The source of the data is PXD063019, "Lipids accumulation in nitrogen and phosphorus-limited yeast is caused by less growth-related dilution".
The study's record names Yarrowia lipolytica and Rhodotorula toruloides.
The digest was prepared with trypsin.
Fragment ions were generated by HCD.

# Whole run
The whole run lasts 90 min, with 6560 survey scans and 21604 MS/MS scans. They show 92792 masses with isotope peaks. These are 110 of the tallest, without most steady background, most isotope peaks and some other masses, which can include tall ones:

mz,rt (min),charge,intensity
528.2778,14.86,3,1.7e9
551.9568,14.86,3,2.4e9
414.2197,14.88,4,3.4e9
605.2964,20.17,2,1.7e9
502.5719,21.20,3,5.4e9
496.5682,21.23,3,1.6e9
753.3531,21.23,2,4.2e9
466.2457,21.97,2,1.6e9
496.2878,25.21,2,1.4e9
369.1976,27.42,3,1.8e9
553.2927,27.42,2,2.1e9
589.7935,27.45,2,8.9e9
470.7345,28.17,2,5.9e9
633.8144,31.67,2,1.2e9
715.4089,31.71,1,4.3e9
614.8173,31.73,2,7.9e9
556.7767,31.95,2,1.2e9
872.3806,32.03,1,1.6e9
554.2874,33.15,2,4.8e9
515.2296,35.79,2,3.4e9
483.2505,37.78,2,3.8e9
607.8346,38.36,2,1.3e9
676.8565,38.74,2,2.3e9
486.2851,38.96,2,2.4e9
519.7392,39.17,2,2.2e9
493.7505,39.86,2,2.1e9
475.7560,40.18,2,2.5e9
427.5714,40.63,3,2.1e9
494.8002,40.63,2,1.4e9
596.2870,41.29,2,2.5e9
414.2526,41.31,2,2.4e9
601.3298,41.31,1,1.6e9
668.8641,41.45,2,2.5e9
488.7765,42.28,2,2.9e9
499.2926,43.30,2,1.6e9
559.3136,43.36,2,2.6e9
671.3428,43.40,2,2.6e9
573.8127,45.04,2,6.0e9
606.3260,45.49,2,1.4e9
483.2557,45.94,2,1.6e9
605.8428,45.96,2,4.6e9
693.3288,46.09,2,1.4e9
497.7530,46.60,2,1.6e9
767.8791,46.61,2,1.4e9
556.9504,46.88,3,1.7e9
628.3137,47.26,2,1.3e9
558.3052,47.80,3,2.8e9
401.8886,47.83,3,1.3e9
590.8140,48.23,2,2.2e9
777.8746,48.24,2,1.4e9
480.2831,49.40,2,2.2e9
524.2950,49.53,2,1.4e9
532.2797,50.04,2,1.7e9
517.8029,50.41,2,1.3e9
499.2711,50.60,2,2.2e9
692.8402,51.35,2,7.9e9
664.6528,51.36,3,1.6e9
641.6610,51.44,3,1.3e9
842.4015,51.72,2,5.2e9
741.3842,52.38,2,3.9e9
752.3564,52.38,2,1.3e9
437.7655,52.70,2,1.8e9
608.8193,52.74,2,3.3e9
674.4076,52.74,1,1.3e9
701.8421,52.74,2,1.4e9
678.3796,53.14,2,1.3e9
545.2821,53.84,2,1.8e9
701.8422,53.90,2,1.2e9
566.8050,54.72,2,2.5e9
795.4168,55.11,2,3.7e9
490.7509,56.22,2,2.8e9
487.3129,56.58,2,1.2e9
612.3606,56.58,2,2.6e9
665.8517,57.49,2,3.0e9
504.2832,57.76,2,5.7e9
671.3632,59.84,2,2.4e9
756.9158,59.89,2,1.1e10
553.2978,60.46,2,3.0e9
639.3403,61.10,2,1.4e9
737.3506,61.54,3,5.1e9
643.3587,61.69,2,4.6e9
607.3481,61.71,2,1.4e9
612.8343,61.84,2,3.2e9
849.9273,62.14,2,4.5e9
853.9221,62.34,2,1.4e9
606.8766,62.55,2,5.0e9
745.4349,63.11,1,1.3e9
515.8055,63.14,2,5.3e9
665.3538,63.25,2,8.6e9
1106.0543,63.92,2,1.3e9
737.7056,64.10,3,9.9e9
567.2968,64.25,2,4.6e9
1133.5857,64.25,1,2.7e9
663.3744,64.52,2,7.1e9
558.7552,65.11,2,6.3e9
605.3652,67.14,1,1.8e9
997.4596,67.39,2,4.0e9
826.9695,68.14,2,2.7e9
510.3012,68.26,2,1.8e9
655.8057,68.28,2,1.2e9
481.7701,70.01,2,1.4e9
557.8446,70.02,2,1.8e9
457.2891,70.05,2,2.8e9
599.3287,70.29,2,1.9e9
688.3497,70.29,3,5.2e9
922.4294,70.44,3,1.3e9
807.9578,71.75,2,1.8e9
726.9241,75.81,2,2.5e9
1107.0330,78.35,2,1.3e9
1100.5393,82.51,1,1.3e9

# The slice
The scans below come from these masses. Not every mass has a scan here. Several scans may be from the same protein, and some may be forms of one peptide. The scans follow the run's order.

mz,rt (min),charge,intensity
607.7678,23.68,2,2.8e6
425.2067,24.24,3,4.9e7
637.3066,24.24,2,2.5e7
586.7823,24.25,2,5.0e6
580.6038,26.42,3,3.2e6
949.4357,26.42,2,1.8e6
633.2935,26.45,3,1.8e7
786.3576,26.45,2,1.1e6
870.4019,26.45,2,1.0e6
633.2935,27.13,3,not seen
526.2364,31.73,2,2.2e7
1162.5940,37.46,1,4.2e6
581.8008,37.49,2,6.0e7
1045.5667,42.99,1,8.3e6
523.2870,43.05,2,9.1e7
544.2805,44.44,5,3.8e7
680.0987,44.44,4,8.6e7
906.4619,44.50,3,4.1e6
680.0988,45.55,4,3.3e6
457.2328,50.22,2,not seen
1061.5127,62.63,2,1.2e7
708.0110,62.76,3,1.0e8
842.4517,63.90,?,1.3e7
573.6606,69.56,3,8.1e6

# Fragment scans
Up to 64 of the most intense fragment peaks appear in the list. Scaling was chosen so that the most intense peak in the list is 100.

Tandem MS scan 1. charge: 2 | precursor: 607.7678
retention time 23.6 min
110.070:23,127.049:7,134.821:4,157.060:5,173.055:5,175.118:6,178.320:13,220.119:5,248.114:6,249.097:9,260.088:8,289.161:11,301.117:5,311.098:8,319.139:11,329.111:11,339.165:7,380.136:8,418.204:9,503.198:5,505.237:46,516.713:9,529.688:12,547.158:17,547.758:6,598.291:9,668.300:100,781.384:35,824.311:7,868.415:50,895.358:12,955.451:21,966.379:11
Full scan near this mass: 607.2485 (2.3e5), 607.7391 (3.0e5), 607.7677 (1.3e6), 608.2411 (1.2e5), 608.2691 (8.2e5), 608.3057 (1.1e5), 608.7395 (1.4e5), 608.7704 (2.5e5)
What each peak is: y6 (668.300) | y8 (868.415) | y5 (505.237) | y7 (781.384) | y9 (955.451) | y3 (289.161) | b4-H2O (329.111) | y4 (418.204) | b3 (260.088) | y1 (175.118) | b2 (173.055)
Possible peptides:
1) GDSSSLYSEGGR (confidence 99%)
From: Ubiquitin-like domain-containing protein (FGENESH: predicted gene_17.10, A0A0K3CVG8)

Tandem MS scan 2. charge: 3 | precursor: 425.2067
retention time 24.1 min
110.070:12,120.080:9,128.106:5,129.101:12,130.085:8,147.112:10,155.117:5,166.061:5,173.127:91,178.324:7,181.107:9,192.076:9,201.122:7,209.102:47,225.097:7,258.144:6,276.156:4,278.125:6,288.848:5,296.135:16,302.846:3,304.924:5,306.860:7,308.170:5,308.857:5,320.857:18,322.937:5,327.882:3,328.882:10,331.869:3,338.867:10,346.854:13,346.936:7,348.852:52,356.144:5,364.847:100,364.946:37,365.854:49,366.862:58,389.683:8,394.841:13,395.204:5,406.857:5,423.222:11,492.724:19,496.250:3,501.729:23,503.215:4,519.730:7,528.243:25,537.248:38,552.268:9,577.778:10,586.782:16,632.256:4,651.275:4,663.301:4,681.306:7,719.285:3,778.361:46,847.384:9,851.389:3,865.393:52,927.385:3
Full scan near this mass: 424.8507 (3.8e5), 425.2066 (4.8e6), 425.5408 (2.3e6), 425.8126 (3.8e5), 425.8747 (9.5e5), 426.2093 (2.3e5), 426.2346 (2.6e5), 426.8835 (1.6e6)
What each peak is: a2 (173.127) | y7 (865.393) | int(AH) (209.102) | y6 (778.361) | y9(2+) (537.248) | y9-H2O(2+) (528.243) | y8(2+) (501.729) | y8-H2O(2+) (492.724) | y10(2+) (586.782) | int(AHS) (296.135) | imm(H) (110.070) | y1-H2O (129.101) | y3 (423.222) | y1 (147.112) | y10-H2O(2+) (577.778) | y4 (552.268) | y7-H2O (847.384) | int(AH-CO) (181.107) | imm(F) (120.080) | y1-NH3 (130.085) | y6(2+) (389.683) | b2 (201.122) | int(HS) (225.097) | y5 (681.306) | int(AHS-H2O) (278.125) | y2-H2O (258.144) | int(VAH) (308.170) | int(PEE) (356.144) | int(VAHS) (395.204) | y2 (276.156) | int(PEEF) (503.215) | y5-H2O (663.301) | int(PEEFE) (632.256) | b5 (496.250) | b8 (851.389)
Possible peptides:
1) TVAHSPEEFEK (confidence 99%)
From: Pre-mRNA-splicing factor CEF1 (FGENESH: predicted gene_3.423, A0A0K3CFY4)

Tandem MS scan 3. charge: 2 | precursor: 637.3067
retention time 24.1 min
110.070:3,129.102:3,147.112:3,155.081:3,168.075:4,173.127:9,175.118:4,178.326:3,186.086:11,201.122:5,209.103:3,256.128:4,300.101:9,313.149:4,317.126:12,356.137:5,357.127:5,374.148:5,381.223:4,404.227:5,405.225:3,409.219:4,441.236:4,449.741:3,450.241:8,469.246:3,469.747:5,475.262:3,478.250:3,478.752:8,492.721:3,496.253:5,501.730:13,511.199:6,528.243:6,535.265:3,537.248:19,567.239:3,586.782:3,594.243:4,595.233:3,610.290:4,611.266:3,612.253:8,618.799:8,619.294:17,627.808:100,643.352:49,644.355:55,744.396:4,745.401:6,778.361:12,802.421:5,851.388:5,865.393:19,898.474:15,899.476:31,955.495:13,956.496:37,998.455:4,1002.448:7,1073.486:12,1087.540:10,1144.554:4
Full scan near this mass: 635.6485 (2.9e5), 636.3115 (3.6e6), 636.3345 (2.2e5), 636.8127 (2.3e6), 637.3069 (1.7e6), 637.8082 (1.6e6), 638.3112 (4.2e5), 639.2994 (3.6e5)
The same neutral mass as scan 2, at another charge and at about the same time. The peaks in common include scan 2's b5, b8, y1, y6, y7, y8(2+), y9(2+) and y10(2+).
What each peak is: y9(2+) (537.248) | y7 (865.393) | y8(2+) (501.730) | y6 (778.361) | y9 (1073.486) | a2 (173.127) | y8 (1002.448) | y9-H2O(2+) (528.243) | b5 (496.253) | b2 (201.122) | b8 (851.388) | b4 (409.219) | b9 (998.455) | a4 (381.223) | imm(H) (110.070) | y1 (147.112) | y10(2+) (586.782) | y8-H2O(2+) (492.721) | y1-H2O (129.102)
Possible peptides:
1) TVAHSPEEFEK (confidence 99%)
From: Pre-mRNA-splicing factor CEF1 (FGENESH: predicted gene_3.423, A0A0K3CFY4)
Further peaks fit a co-eluting peptide: QGMGPGTPAAGTAR/2 at m/z 636.31, with y1 (175.118) | b2 (186.086) | b3 (317.126) | b4 (374.148) | y4 (404.227) | y5 (475.262) | y7 (643.352) | y8 (744.396) | y10 (898.474) | y11 (955.495)

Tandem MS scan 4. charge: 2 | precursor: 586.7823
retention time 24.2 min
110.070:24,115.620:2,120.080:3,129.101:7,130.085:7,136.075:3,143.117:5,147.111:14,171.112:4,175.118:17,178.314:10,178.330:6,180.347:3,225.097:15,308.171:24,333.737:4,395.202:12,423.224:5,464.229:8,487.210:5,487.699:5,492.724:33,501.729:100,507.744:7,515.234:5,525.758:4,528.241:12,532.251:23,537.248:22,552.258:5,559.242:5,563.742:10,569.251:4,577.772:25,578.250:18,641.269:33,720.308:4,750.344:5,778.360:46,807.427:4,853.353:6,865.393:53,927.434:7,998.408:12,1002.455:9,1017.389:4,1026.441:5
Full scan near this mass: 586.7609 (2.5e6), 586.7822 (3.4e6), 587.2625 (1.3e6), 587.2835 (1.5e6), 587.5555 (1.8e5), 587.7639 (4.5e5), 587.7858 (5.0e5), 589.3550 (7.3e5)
Compared with scan 2, this peptide measures about 101.05 Da lighter. The two peak together, so the shorter may have broken off the longer in the ion source. Shared peaks include that scan's y1, y3, y6, y7, y8(2+) and y9(2+). Shifted by that mass: that scan's b5 to 395.202 (b4 here), b8 to 750.344 (b7 here).
What each peak is: y8(2+) (501.729) | y7 (865.393) | y6 (778.360) | y8-H2O(2+) (492.724) | p-H2O(2+) (577.772) | imm(H) (110.070) | b3 (308.171) | y9(2+) (537.248) | int(HS) (225.097) | y1 (147.111) | y9-H2O(2+) (528.241) | b4 (395.202) | y8 (1002.455) | y1-H2O (129.101) | y1-NH3 (130.085) | b7 (750.344) | y3 (423.224) | b9 (1026.441) | a2 (143.117) | b2 (171.112) | imm(F) (120.080)
Possible peptides:
1) VAHSPEEFEK (confidence 99%)
From: Pre-mRNA-splicing factor CEF1 (FGENESH: predicted gene_3.423, A0A0K3CFY4)

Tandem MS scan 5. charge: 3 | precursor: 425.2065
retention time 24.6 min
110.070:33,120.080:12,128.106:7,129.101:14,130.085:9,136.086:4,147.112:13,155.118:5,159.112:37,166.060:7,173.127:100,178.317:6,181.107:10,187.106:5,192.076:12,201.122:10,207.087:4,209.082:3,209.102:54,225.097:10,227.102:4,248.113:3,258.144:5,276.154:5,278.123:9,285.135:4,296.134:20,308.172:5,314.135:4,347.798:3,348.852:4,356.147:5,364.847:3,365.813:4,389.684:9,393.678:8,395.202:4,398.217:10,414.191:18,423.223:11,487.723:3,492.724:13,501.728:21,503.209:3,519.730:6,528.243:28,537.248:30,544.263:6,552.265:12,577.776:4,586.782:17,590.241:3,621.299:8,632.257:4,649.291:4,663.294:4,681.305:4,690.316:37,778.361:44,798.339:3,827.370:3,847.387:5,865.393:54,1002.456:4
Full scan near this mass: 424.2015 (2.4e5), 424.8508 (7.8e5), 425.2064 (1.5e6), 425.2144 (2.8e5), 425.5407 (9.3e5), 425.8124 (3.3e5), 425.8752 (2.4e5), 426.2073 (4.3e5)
The same precursor as scan 2. The peaks in common include that scan's y4, y5, y6, y6(2+), y7, y8(2+), y9(2+) and y10(2+).
What each peak is: a2 (173.127) | y7 (865.393) | int(AH) (209.102) | y6 (778.361) | imm(H) (110.070) | y9(2+) (537.248) | y9-H2O(2+) (528.243) | y8(2+) (501.728) | int(AHS) (296.134) | y10(2+) (586.782) | y1-H2O (129.101) | y1 (147.112) | y8-H2O(2+) (492.724) | imm(F) (120.080) | y4 (552.265) | y3 (423.223) | b2 (201.122) | int(AH-CO) (181.107) | int(HS) (225.097) | y6(2+) (389.684) | y1-NH3 (130.085) | int(AHS-H2O) (278.123) | y2 (276.154) | int(VAH) (308.172) | y2-H2O (258.144) | y7-H2O (847.387) | int(PEE) (356.147) | y5 (681.305) | y8 (1002.456) | y5-H2O (663.294) | int(VAHS) (395.202) | int(HS-H2O) (207.087) | int(PE) (227.102) | y10-H2O(2+) (577.776) | int(PEEFE) (632.257) | int(SPE) (314.135) | int(PEEF) (503.209)
Possible peptides:
1) TVAHSPEEFEK (confidence 99%)
From: Pre-mRNA-splicing factor CEF1 (FGENESH: predicted gene_3.423, A0A0K3CFY4)

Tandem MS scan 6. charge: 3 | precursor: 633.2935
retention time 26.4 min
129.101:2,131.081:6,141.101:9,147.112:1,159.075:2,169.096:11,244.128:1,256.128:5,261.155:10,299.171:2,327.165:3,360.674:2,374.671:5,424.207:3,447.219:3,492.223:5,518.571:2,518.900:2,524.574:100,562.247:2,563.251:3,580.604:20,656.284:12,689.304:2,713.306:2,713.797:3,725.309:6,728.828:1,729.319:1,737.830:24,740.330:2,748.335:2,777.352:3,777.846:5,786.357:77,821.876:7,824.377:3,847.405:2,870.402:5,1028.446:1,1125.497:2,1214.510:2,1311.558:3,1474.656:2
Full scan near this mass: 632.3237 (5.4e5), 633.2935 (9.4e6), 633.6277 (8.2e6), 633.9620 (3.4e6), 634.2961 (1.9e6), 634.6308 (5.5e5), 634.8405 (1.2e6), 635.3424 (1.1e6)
What each peak is: y15(2+) (786.357) | y14(2+) (737.830) | y17(3+) (580.604) | int(AP) (169.096) | y2 (261.155) | int(AP-CO) (141.101) | y16(2+) (821.876) | y2(2+) (131.081) | y6 (725.309) | b3 (256.128) | y17(2+) (870.402) | y15-NH3(2+) (777.846) | y4 (447.219) | y15-H2O(2+) (777.352) | b4 (327.165) | y7 (824.377) | b2 (159.075) | y13(2+) (689.304) | y14 (1474.656) | y1-H2O (129.101) | a4 (299.171) | y5 (562.247) | y14-NH3(2+) (729.319) | y1 (147.112) | y2-NH3 (244.128) | y14-H2O(2+) (728.828)
Possible peptides:
1) SAPAPPGSTNGHVYDADNK (confidence 99%)
From: non-specific serine/threonine protein kinase (FGENESH: predicted gene_1.793, A0A0K3C8I6)

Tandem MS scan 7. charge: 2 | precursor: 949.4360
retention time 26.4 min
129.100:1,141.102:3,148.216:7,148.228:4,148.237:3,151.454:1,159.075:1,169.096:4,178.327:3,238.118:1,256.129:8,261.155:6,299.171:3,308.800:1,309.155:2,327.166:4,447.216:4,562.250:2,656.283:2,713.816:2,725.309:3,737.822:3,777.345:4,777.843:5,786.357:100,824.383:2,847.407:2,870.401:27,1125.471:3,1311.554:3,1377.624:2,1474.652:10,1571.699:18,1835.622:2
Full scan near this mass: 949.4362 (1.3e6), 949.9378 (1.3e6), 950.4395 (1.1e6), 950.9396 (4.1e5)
The same neutral mass as scan 6, in a different charge state and at about the same time. Recurring here: that scan's y4, y5, y6, y7, y14, y14(2+), y15(2+) and y17(2+).
What each peak is: y15(2+) (786.357) | y17(2+) (870.401) | y15 (1571.699) | y14 (1474.652) | b3 (256.129) | y2 (261.155) | y15-NH3(2+) (777.843) | int(AP) (169.096) | y15-H2O(2+) (777.345) | b4 (327.166) | y4 (447.216) | y14(2+) (737.822) | a4 (299.171) | y6 (725.309) | int(AP-CO) (141.102) | y7 (824.383) | b4-H2O (309.155) | y13 (1377.624) | y5 (562.250) | b3-H2O (238.118) | b2 (159.075)
Possible peptides:
1) SAPAPPGSTNGHVYDADNK (confidence 99%)
From: non-specific serine/threonine protein kinase (FGENESH: predicted gene_1.793, A0A0K3C8I6)

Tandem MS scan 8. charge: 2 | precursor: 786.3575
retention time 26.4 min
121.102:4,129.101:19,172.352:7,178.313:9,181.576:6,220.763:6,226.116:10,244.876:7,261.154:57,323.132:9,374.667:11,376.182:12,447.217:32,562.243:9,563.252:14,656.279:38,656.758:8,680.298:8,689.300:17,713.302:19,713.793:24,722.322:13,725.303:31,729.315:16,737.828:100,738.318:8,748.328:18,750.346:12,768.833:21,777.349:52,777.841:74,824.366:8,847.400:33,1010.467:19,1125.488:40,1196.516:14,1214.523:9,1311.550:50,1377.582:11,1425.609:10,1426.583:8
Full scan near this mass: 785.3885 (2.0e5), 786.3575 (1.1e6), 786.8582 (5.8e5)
Relative to scan 7, this peptide measures about 326.16 Da lighter. The two peak together, so the shorter may have broken off the longer in the ion source. Recurring here: scan 7's y2, y4, y5, y6, y7 and y14(2+).
What each peak is: y14(2+) (737.828) | p-NH3(2+) (777.841) | y2 (261.154) | p-H2O(2+) (777.349) | b13 (1311.550) | b11 (1125.488) | b13(2+) (656.279) | b9 (847.400) | y4 (447.217) | y6 (725.303) | y1-H2O (129.101) | b10 (1010.467) | b14(2+) (713.302) | b8 (748.328) | y13(2+) (689.300) | y14-NH3(2+) (729.315) | b12 (1196.516) | b11(2+) (563.252) | y3 (376.182) | y13 (1377.582) | b8(2+) (374.667) | b14 (1425.609) | y5 (562.243) | y13-H2O(2+) (680.298) | y7 (824.366)
Possible peptides:
1) PPGSTNGHVYDADNK (confidence 99%)
From: non-specific serine/threonine protein kinase (FGENESH: predicted gene_1.793, A0A0K3C8I6)

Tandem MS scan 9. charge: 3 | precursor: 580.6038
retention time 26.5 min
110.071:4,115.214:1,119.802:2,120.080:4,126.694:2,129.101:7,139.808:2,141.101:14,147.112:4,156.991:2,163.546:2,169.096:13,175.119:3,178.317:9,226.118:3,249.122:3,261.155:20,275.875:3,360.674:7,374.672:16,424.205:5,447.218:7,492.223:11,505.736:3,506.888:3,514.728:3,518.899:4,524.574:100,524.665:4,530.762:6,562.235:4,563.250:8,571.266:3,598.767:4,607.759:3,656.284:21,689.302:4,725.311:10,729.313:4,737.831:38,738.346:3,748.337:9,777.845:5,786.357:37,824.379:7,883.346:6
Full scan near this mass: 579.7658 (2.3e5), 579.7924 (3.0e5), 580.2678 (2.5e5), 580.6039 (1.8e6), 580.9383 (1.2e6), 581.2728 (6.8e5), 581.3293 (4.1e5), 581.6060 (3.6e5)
Compared with scan 7, the neutral mass is about 158.07 Da lighter. The two peak together, so the shorter may have broken off the longer in the ion source. Shared peaks include scan 7's y2, y4, y6, y7, y14(2+) and y15(2+). Shifted by that mass: scan 7's b4 to 169.096 (b2 here).
What each peak is: y15(3+) (524.574) | y14(2+) (737.831) | y15(2+) (786.357) | y2 (261.155) | a2 (141.101) | b2 (169.096) | y14(3+) (492.223) | y6 (725.311) | y1-H2O (129.101) | y7 (824.379) | y4 (447.218) | y15-NH3(2+) (777.845) | y14-NH3(2+) (729.313) | imm(H) (110.071) | y1 (147.112) | y13(2+) (689.302)
Possible peptides:
1) PAPPGSTNGHVYDADNK (confidence 99%)
From: non-specific serine/threonine protein kinase (FGENESH: predicted gene_1.793, A0A0K3C8I6)

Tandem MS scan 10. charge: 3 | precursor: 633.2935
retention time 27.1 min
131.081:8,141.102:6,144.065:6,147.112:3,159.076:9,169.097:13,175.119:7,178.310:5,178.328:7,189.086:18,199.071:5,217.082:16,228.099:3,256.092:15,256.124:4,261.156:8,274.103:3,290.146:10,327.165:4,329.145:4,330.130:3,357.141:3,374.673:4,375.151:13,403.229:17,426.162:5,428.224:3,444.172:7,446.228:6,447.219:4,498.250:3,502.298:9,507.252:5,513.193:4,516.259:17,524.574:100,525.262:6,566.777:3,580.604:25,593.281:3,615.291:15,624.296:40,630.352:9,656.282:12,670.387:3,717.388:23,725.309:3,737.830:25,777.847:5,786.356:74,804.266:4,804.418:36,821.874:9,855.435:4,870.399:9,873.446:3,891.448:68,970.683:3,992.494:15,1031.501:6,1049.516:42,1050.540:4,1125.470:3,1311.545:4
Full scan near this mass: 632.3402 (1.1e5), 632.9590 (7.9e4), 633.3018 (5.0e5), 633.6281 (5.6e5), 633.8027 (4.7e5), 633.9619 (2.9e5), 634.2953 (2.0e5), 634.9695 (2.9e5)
The same precursor as scan 6. The peaks in common include that scan's y2(2+), y4, y6, y14(2+), y15(2+), y16(2+), y17(2+) and y17(3+).
What each peak is: y15(2+) (786.356) | y14(2+) (737.830) | y17(3+) (580.604) | y16(2+) (821.874) | b2 (159.076) | y17(2+) (870.399) | y2 (261.156) | y2(2+) (131.081) | int(PAPPGS) (507.252) | y15-NH3(2+) (777.847) | y4 (447.219) | b4 (327.165) | y6 (725.309) | y1 (147.112)
Possible peptides:
1) SAPAPPGSTNGHVYDADNK (confidence 90%)
From: non-specific serine/threonine protein kinase (FGENESH: predicted gene_1.793, A0A0K3C8I6)

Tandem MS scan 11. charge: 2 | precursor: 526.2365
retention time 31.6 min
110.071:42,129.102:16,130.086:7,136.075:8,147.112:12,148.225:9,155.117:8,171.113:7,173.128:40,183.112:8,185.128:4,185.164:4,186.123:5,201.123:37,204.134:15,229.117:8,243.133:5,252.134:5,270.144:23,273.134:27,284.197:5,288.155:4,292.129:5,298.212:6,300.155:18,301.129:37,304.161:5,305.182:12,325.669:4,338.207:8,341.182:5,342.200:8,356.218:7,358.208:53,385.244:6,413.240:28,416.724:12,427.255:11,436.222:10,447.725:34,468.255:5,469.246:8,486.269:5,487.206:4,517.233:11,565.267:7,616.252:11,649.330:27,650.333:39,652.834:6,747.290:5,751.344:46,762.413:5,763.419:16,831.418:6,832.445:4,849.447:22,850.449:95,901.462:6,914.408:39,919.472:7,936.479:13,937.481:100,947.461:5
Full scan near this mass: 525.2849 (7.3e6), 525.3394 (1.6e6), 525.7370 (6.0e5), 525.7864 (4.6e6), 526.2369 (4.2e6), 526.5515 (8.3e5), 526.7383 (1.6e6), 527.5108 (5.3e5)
What each peak is: y6 (751.344) | imm(H) (110.071) | y7 (914.408) | b2 (301.129) | a2 (273.134) | y1-H2O (129.102) | y2 (204.134) | y1 (147.112) | y3 (305.182) | b4 (616.252) | p-H2O(2+) (517.233) | y4 (436.222) | imm(Y) (136.075) | y1-NH3 (130.086) | y5 (565.267) | b5 (747.290) | y2-H2O (186.123) | y3-NH3 (288.155) | b3 (487.206)
Possible peptides:
1) HYWEMTGK (confidence 99%)
From: FGENESH: predicted gene_6.347 protein (FGENESH: predicted gene_6.347, A0A0K3CCT2)

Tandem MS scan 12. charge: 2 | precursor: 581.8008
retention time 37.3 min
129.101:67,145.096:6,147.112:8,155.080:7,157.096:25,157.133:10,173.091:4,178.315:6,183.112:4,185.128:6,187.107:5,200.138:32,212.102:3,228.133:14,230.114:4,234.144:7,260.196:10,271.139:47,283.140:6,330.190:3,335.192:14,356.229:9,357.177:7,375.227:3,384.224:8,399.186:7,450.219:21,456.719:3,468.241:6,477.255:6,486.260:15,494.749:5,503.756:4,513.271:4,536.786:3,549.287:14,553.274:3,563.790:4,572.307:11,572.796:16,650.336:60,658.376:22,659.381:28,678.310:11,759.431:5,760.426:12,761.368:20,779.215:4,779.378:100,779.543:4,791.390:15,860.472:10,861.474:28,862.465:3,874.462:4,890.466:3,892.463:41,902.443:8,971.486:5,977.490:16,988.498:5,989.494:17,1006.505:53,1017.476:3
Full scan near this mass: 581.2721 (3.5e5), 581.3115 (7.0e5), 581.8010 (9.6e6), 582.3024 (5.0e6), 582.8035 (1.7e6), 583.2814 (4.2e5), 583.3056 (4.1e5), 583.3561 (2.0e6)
What each peak is: y7 (779.378) | a2 (129.101) | y6 (650.336) | y9 (1006.505) | b3 (271.139) | y8 (892.463) | int(NL-CO) (200.138) | b2 (157.096) | y4 (450.219) | y7-H2O (761.368) | p-H2O(2+) (572.796) | y5 (549.287) | y3 (335.192) | int(NL) (228.133) | a4 (356.229) | b4 (384.224) | y1 (147.112) | int(NLE) (357.177) | y2 (234.144) | y9-H2O(2+) (494.749) | y9-H2O (988.498) | y9(2+) (503.756) | b5 (513.271)
Possible peptides:
1) GVNLETVDTSK (confidence 99%)
From: Uncharacterized protein (AAT19DRAFT_11323, A0A2S9ZXV3)

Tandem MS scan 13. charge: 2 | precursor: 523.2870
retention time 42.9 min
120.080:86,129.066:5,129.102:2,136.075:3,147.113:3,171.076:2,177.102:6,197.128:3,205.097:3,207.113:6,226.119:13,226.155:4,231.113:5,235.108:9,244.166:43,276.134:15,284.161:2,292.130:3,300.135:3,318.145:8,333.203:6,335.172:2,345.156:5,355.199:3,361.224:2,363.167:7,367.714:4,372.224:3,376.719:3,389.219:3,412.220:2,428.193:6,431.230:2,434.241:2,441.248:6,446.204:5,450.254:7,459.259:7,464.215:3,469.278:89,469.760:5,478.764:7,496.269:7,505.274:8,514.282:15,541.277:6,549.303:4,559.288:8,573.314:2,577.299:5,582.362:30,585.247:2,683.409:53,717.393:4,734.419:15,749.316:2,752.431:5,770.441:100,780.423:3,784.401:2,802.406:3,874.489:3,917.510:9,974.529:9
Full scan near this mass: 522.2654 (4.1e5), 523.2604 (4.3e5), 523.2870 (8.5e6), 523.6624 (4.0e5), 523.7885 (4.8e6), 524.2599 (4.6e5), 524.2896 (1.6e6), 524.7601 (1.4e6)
What each peak is: y7 (770.441) | y4 (469.278) | imm(F) (120.080) | y6 (683.409) | y2 (244.166) | y5 (582.362) | p-H2O(2+) (514.282) | b3 (276.134) | int(PQ) (226.119) | y9 (974.529) | y8 (917.510) | int(FS) (235.108) | b6-H2O (559.288) | y8(2+) (459.259) | y9-H2O(2+) (478.764) | y8-H2O(2+) (450.254) | b4 (363.167) | int(GF-CO) (177.102) | y6-H2O(2+) (333.203) | int(FS-CO) (207.113) | b4-H2O (345.156) | b2 (129.066) | b5-H2O (446.204) | b6 (577.299) | y7-H2O (752.431) | a6 (549.303) | y2-H2O (226.155) | y1 (147.113) | int(GFS) (292.130) | int(GF) (205.097) | y7-H2O(2+) (376.719) | b8 (802.406) | b5 (464.215) | y3-NH3 (355.199) | y3 (372.224) | a4 (335.172) | y1-H2O (129.102) | b8-H2O (784.401)
Possible peptides:
1) AGFSTLPQPK (confidence 99%)
From: Pre-mRNA-splicing factor CEF1 (FGENESH: predicted gene_3.423, A0A0K3CFY4)

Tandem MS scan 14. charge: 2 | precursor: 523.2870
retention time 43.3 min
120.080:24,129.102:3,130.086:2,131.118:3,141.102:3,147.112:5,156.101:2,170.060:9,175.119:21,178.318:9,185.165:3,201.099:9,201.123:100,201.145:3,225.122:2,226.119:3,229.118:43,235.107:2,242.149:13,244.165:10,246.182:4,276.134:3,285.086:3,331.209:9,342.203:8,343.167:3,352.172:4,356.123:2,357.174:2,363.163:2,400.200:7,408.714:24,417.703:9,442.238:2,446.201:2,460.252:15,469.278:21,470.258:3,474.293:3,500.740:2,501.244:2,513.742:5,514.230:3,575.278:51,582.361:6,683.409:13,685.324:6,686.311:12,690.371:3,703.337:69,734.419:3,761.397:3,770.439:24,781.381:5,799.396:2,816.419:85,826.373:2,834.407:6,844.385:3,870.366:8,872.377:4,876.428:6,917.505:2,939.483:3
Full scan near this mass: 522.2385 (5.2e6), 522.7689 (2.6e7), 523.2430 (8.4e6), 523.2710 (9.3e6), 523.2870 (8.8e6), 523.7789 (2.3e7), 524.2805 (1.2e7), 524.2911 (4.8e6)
The same precursor as scan 13 and at about the same time. Shared peaks include scan 13's b4, y1, y2, y4, y5, y6, y7 and y8.
What each peak is: y7 (770.439) | imm(F) (120.080) | y4 (469.278) | y6 (683.409) | y2 (244.165) | y6(2+) (342.203) | y5 (582.361) | y1 (147.112) | y1-H2O (129.102) | b3 (276.134) | b5-H2O (446.201) | y8 (917.505) | b4 (363.163) | y1-NH3 (130.086)
Possible peptides:
1) AGFSTLPQPK (confidence 99%)
From: Pre-mRNA-splicing factor CEF1 (FGENESH: predicted gene_3.423, A0A0K3CFY4)

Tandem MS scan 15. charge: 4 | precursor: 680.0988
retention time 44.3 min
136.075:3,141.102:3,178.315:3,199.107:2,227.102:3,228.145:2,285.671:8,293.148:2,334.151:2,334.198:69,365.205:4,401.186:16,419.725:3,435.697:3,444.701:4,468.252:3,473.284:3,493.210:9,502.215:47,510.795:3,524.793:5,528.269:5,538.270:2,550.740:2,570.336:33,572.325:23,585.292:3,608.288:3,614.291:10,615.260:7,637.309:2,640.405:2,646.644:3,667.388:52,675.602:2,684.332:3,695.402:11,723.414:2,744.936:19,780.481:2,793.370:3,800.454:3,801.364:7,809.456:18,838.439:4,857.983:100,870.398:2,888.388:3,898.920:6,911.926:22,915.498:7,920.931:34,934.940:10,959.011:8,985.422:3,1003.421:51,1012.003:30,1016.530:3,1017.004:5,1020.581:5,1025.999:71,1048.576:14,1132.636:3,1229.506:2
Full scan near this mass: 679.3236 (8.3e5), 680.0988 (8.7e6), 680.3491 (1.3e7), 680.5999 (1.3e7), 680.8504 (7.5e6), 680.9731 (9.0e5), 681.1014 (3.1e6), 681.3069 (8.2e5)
What each peak is: y16(2+) (857.983) | b19(2+) (1025.999) | y6(2+) (334.198) | y6 (667.388) | b9 (1003.421) | b9(2+) (502.215) | b17(2+) (920.931) | y5 (570.336) | y16(3+) (572.325) | b17-H2O(2+) (911.926) | y14(2+) (744.936) | y15(2+) (809.456) | b7(2+) (401.186) | y13(2+) (695.402) | b17(3+) (614.291) | b9-H2O(2+) (493.210) | y5(2+) (285.671) | y18(2+) (959.011) | b11(2+) (615.260) | b7 (801.364) | y17(2+) (915.498) | b19-H2O(2+) (1017.004) | b4 (528.269) | b3 (365.205) | b8(2+) (444.701) | imm(Y) (136.075) | b8 (888.388) | int(PE) (227.102) | y11 (1132.636) | b5 (585.292) | b19(3+) (684.332) | y4 (473.284) | b18(3+) (646.644) | y19(2+) (1016.530) | y15-H2O(2+) (800.454) | b8-H2O(2+) (435.697) | b14(2+) (793.370) | b2 (228.145) | p-H2O(4+) (675.602) | b5(2+) (293.148) | int(TP) (199.107) | b11 (1229.506) | b10(2+) (550.740)
Possible peptides:
1) ARHYGTDSDPEVTRPGTPLPPLANR (confidence 99%)
From: ribose-phosphate diphosphokinase (RHTO0S_04e01794g, A0A061AWN5)

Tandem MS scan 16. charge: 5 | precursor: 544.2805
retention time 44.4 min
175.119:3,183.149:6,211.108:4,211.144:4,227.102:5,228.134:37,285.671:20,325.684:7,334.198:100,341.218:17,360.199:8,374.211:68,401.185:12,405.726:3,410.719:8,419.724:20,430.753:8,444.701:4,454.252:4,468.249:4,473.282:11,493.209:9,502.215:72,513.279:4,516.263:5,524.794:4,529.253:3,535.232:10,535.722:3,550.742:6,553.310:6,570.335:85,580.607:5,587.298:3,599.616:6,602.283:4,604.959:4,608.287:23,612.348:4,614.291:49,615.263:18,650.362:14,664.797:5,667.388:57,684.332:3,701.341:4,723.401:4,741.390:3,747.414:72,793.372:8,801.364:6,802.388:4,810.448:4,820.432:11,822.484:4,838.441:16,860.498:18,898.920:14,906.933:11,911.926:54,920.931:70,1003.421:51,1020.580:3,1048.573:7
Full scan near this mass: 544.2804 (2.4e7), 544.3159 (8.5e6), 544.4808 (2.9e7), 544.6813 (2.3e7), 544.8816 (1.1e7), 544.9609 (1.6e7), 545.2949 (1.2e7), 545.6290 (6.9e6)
The same neutral mass as scan 15, in a different charge state and at about the same time. Recurring here: scan 15's b17(2+), b17(3+), b19(3+), y4, y5, y5(2+), y6 and y6(2+).
What each peak is: y6(2+) (334.198) | y5 (570.335) | b9(2+) (502.215) | b17(2+) (920.931) | y6 (667.388) | b17-H2O(2+) (911.926) | b9 (1003.421) | b17(3+) (614.291) | y5(2+) (285.671) | b11(2+) (615.263) | y8-NH3 (860.498) | y6-NH3 (650.362) | b7(2+) (401.185) | y4 (473.282) | b9-H2O(2+) (493.209) | y8-NH3(2+) (430.753) | b14(2+) (793.372) | y3 (360.199) | y6-NH3(2+) (325.684) | y5-NH3 (553.310) | b10(2+) (550.742) | b7 (801.364) | int(PL-CO) (183.149) | b12(2+) (664.797) | int(PE) (227.102) | b16(3+) (580.607) | b8(2+) (444.701) | int(PL) (211.144) | y1 (175.119) | b14(3+) (529.253) | b19(3+) (684.332)
Possible peptides:
1) ARHYGTDSDPEVTRPGTPLPPLANR (confidence 99%)
From: ribose-phosphate diphosphokinase (RHTO0S_04e01794g, A0A061AWN5)

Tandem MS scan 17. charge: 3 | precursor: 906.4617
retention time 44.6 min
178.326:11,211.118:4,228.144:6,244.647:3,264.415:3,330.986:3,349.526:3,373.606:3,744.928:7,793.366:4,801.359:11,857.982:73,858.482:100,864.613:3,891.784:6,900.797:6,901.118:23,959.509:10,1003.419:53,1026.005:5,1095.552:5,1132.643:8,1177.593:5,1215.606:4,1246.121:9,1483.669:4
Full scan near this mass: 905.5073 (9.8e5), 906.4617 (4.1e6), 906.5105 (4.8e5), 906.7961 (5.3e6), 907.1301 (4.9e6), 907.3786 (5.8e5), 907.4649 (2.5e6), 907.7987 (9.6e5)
Same neutral mass as scan 15, at another charge and at about the same time. Recurring here: scan 15's b2, b7, b9, b14(2+), b19(2+), y11, y14(2+) and y16(2+).
What each peak is: y16(2+) 13C (858.482) | y16(2+) (857.982) | b9 (1003.419) | b7 (801.359) | y11 (1132.643) | y14(2+) (744.928) | b2 (228.144) | b19(2+) (1026.005) | y21(2+) (1095.552) | b14(2+) (793.366) | b2-NH3 (211.118)
Possible peptides:
1) ARHYGTDSDPEVTRPGTPLPPLANR (confidence 90%)
From: ribose-phosphate diphosphokinase (RHTO0S_04e01794g, A0A061AWN5)

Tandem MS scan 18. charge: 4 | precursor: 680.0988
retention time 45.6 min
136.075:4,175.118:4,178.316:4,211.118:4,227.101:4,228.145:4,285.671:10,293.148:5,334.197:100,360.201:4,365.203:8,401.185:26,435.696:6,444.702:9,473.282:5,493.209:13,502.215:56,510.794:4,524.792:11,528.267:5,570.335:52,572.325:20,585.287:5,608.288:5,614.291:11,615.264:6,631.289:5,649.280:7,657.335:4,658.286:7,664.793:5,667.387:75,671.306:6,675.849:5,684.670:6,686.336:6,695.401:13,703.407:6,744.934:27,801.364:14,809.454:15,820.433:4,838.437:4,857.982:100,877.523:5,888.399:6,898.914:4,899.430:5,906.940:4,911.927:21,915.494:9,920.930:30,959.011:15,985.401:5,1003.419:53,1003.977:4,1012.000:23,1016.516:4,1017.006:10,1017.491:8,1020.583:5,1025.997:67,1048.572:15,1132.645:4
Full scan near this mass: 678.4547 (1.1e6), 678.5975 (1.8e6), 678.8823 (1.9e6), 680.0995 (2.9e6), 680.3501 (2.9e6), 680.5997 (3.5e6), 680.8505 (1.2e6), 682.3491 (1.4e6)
The same precursor as scan 15. The peaks in common include that scan's y13(2+), y14(2+), y15(2+), y16(2+), y16(3+), y17(2+), y18(2+) and y19(2+).
What each peak is: y6(2+) (334.197) | y16(2+) (857.982) | y6 (667.387) | b19(2+) (1025.997) | b9(2+) (502.215) | b9 (1003.419) | y5 (570.335) | b17(2+) (920.930) | y14(2+) (744.934) | b7(2+) (401.185) | b17-H2O(2+) (911.927) | y16(3+) (572.325) | y15(2+) (809.454) | y18(2+) (959.011) | b7 (801.364) | y13(2+) (695.401) | b9-H2O(2+) (493.209) | b17(3+) (614.291) | y5(2+) (285.671) | y17(2+) (915.494) | b8(2+) (444.702) | b19-NH3(2+) (1017.491) | b3 (365.203) | b6 (686.336) | b11(2+) (615.264) | b8-H2O(2+) (435.696) | b8 (888.399) | b4 (528.267) | b12(2+) (664.793) | y8 (877.523) | y4 (473.282) | b5 (585.287) | b9-H2O (985.401) | b5(2+) (293.148) | imm(Y) (136.075) | b2-NH3 (211.118) | y19(2+) (1016.516) | int(PE) (227.101) | y11 (1132.645) | y1 (175.118) | y3 (360.201) | b2 (228.145)
Possible peptides:
1) ARHYGTDSDPEVTRPGTPLPPLANR (confidence 99%)
From: ribose-phosphate diphosphokinase (RHTO0S_04e01794g, A0A061AWN5)

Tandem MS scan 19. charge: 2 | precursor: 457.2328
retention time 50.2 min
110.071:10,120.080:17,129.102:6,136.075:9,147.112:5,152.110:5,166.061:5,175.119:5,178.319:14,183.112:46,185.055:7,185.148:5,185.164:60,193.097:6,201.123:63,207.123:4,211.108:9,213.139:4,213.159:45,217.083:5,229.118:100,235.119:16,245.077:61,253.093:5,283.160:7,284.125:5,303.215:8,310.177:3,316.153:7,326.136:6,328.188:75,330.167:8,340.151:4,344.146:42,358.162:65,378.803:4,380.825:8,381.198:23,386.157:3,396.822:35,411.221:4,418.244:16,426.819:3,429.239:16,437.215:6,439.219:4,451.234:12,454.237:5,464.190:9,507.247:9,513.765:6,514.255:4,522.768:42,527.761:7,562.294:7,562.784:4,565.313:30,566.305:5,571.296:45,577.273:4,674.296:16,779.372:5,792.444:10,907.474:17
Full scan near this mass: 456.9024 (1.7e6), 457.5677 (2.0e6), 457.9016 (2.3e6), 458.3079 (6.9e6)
What each peak is: no ion series assigned
Possible peptides: unidentified

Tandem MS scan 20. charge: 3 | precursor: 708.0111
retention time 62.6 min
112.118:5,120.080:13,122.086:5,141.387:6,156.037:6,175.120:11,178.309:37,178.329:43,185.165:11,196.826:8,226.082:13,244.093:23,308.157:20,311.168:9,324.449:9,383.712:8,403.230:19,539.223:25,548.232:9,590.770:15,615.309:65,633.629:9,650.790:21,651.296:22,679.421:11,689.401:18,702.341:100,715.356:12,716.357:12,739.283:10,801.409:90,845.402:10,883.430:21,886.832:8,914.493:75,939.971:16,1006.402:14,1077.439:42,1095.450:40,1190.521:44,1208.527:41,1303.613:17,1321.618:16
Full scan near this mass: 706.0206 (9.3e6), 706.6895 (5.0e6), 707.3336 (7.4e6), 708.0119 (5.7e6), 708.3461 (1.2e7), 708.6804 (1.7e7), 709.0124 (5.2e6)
What each peak is: y8 (702.341) | y9 (801.409) | y10 (914.493) | y7 (615.309) | b10-H2O (1190.521) | b9-H2O (1077.439) | b10 (1208.527) | b9 (1095.450) | b9-H2O(2+) (539.223) | b2 (244.093) | y17(2+) (883.430) | y7(2+) (308.157) | y5 (403.230) | b11-H2O (1303.613) | y18(2+) (939.971) | b11 (1321.618) | b8-H2O (1006.402) | b2-H2O (226.082) | b9(2+) (548.232)
Possible peptides:
1) ENIDDWHNAIIVSPDAGGAK (confidence 90%)
From: ribose-phosphate diphosphokinase (RHTO0S_04e01794g, A0A061AWN5)

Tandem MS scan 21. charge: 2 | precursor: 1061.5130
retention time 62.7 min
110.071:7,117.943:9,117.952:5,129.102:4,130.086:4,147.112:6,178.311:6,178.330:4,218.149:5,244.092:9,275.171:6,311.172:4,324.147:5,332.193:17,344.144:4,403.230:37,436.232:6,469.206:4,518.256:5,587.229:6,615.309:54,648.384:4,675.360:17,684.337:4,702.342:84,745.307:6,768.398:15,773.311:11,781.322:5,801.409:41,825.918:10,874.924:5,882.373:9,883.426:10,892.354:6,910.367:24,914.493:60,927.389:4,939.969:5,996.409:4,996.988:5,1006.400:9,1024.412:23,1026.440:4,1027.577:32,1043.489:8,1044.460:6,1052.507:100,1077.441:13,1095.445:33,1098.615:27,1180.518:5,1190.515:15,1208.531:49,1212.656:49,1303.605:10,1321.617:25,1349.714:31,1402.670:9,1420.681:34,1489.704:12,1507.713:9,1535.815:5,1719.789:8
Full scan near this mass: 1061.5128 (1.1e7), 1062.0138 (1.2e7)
Same neutral mass as scan 20, in a different charge state and at about the same time. Recurring here: that scan's b11, y5, y7, y8, y9, y10, y17(2+) and y18(2+).
What each peak is: p-H2O(2+) (1052.507) | y8 (702.342) | y10 (914.493) | y7 (615.309) | b10 (1208.531) | y13 (1212.656) | y9 (801.409) | y5 (403.230) | b12 (1420.681) | b9 (1095.445) | y11 (1027.577) | y14 (1349.714) | y12 (1098.615) | b11 (1321.617) | b7 (910.367) | b8 (1024.412) | y4 (332.193) | y14(2+) (675.360) | y15(2+) (768.398) | b10-H2O (1190.515) | b9-H2O (1077.441) | b13-H2O (1489.704) | b6 (773.311) | y17(2+) (883.426) | b11-H2O (1303.605) | y16(2+) (825.918) | b13 (1507.713) | b12-H2O (1402.670) | a7 (882.373) | b8-H2O (1006.400) | b2 (244.092) | b15 (1719.789) | imm(H) (110.071) | int(HNAI) (436.232) | y1 (147.112) | y3 (275.171) | b5 (587.229) | b7-H2O (892.354) | int(WH) (324.147) | y19(2+) (996.988) | y18(2+) (939.969) | y2 (218.149) | y6 (518.256) | y1-NH3 (130.086) | y1-H2O (129.102) | int(IDD) (344.144) | a8 (996.409) | int(PDAGGA) (469.206)
Possible peptides:
1) ENIDDWHNAIIVSPDAGGAK (confidence 99%)
From: ribose-phosphate diphosphokinase (RHTO0S_04e01794g, A0A061AWN5)

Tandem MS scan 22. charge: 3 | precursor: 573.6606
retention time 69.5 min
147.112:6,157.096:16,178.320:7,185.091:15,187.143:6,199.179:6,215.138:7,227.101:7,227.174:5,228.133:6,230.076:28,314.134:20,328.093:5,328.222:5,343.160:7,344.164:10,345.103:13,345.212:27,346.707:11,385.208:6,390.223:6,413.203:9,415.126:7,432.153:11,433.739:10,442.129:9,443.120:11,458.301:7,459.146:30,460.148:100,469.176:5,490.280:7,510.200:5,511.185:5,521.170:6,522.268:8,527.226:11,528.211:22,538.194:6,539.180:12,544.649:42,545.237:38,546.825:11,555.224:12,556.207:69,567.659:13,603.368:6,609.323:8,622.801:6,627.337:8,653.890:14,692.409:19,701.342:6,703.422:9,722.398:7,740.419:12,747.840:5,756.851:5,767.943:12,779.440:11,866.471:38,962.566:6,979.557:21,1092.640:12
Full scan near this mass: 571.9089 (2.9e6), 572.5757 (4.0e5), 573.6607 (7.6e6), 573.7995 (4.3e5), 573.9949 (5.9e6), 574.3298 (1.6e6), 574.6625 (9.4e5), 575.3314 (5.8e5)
What each peak is: y15(3+) (544.649) | y8 (866.471) | y3 (345.212) | y9 (979.557) | b3 (314.134) | y6 (692.409) | a2 (157.096) | b2 (185.091) | y12(2+) (653.890) | p-H2O(3+) (567.659) | y14(2+) (767.943) | y10 (1092.640) | b7 (740.419) | y10(2+) (546.825) | y6(2+) (346.707) | y7 (779.440) | y8(2+) (433.739) | b4 (413.203) | y13(2+) (703.422) | b6-H2O (609.323) | b6 (627.337) | y9(2+) (490.280) | y4 (458.301) | y1 (147.112) | y11(2+) (603.368) | a4 (385.208) | y7(2+) (390.223) | int(TLL) (328.222)
Possible peptides:
1) SPEVTLLLSSPHIPTK (confidence 99%)
From: Ubiquitin-like domain-containing protein (FGENESH: predicted gene_17.10, A0A0K3CVG8)

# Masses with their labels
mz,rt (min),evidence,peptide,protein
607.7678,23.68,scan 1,GDSSSLYSEGGR,Ubiquitin-like domain-containing protein (A0A0K3CVG8)
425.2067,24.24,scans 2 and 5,TVAHSPEEFEK,Pre-mRNA-splicing factor CEF1 (A0A0K3CFY4)
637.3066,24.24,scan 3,TVAHSPEEFEK,Pre-mRNA-splicing factor CEF1 (A0A0K3CFY4)
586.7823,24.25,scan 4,VAHSPEEFEK,Pre-mRNA-splicing factor CEF1 (A0A0K3CFY4)
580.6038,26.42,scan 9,PAPPGSTNGHVYDADNK,non-specific serine/threonine protein kinase (A0A0K3C8I6)
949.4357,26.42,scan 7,SAPAPPGSTNGHVYDADNK,non-specific serine/threonine protein kinase (A0A0K3C8I6)
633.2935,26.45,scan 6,SAPAPPGSTNGHVYDADNK,non-specific serine/threonine protein kinase (A0A0K3C8I6)
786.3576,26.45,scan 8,PPGSTNGHVYDADNK,non-specific serine/threonine protein kinase (A0A0K3C8I6)
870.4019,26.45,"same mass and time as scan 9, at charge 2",PAPPGSTNGHVYDADNK,non-specific serine/threonine protein kinase (A0A0K3C8I6)
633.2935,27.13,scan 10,SAPAPPGSTNGHVYDADNK,non-specific serine/threonine protein kinase (A0A0K3C8I6)
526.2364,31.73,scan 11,HYWEMTGK,FGENESH: predicted gene_6.347 protein (A0A0K3CCT2)
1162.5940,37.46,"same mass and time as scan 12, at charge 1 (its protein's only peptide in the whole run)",GVNLETVDTSK,Uncharacterized protein (A0A2S9ZXV3) (rests on one peptide)
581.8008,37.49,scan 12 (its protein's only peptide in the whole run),GVNLETVDTSK,Uncharacterized protein (A0A2S9ZXV3) (rests on one peptide)
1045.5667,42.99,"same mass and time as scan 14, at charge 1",AGFSTLPQPK,Pre-mRNA-splicing factor CEF1 (A0A0K3CFY4)
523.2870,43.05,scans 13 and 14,AGFSTLPQPK,Pre-mRNA-splicing factor CEF1 (A0A0K3CFY4)
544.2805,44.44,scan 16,ARHYGTDSDPEVTRPGTPLPPLANR,ribose-phosphate diphosphokinase (A0A061AWN5)
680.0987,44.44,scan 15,ARHYGTDSDPEVTRPGTPLPPLANR,ribose-phosphate diphosphokinase (A0A061AWN5)
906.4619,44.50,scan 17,ARHYGTDSDPEVTRPGTPLPPLANR,ribose-phosphate diphosphokinase (A0A061AWN5)
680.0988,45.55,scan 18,ARHYGTDSDPEVTRPGTPLPPLANR,ribose-phosphate diphosphokinase (A0A061AWN5)
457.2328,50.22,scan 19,unlabelled,-
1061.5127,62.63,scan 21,ENIDDWHNAIIVSPDAGGAK,ribose-phosphate diphosphokinase (A0A061AWN5)
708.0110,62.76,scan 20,ENIDDWHNAIIVSPDAGGAK,ribose-phosphate diphosphokinase (A0A061AWN5)
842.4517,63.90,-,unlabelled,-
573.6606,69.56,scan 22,SPEVTLLLSSPHIPTK,Ubiquitin-like domain-containing protein (A0A0K3CVG8)

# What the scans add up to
- Scans 1 and 22: 2 peptides of Ubiquitin-like domain-containing protein (FGENESH: predicted gene_17.10, A0A0K3CVG8). These scans cover residues 74-89 and 108-119 of its 331 residues.
- Scans 2, 3, 4, 5, 13 and 14: 3 peptides of Pre-mRNA-splicing factor CEF1 (FGENESH: predicted gene_3.423, A0A0K3CFY4). These scans cover residues 489-498 and 665-675 of its 838 residues.
- Scans 6, 7, 8, 9 and 10: 3 peptides of non-specific serine/threonine protein kinase (FGENESH: predicted gene_1.793, A0A0K3C8I6). These scans cover residues 213-231 of its 1069 residues.
- Scans 15, 16, 17, 18, 20 and 21: 2 peptides of ribose-phosphate diphosphokinase (RHTO0S_04e01794g, A0A061AWN5). These scans cover residues 74-98 and 213-232 of its 375 residues.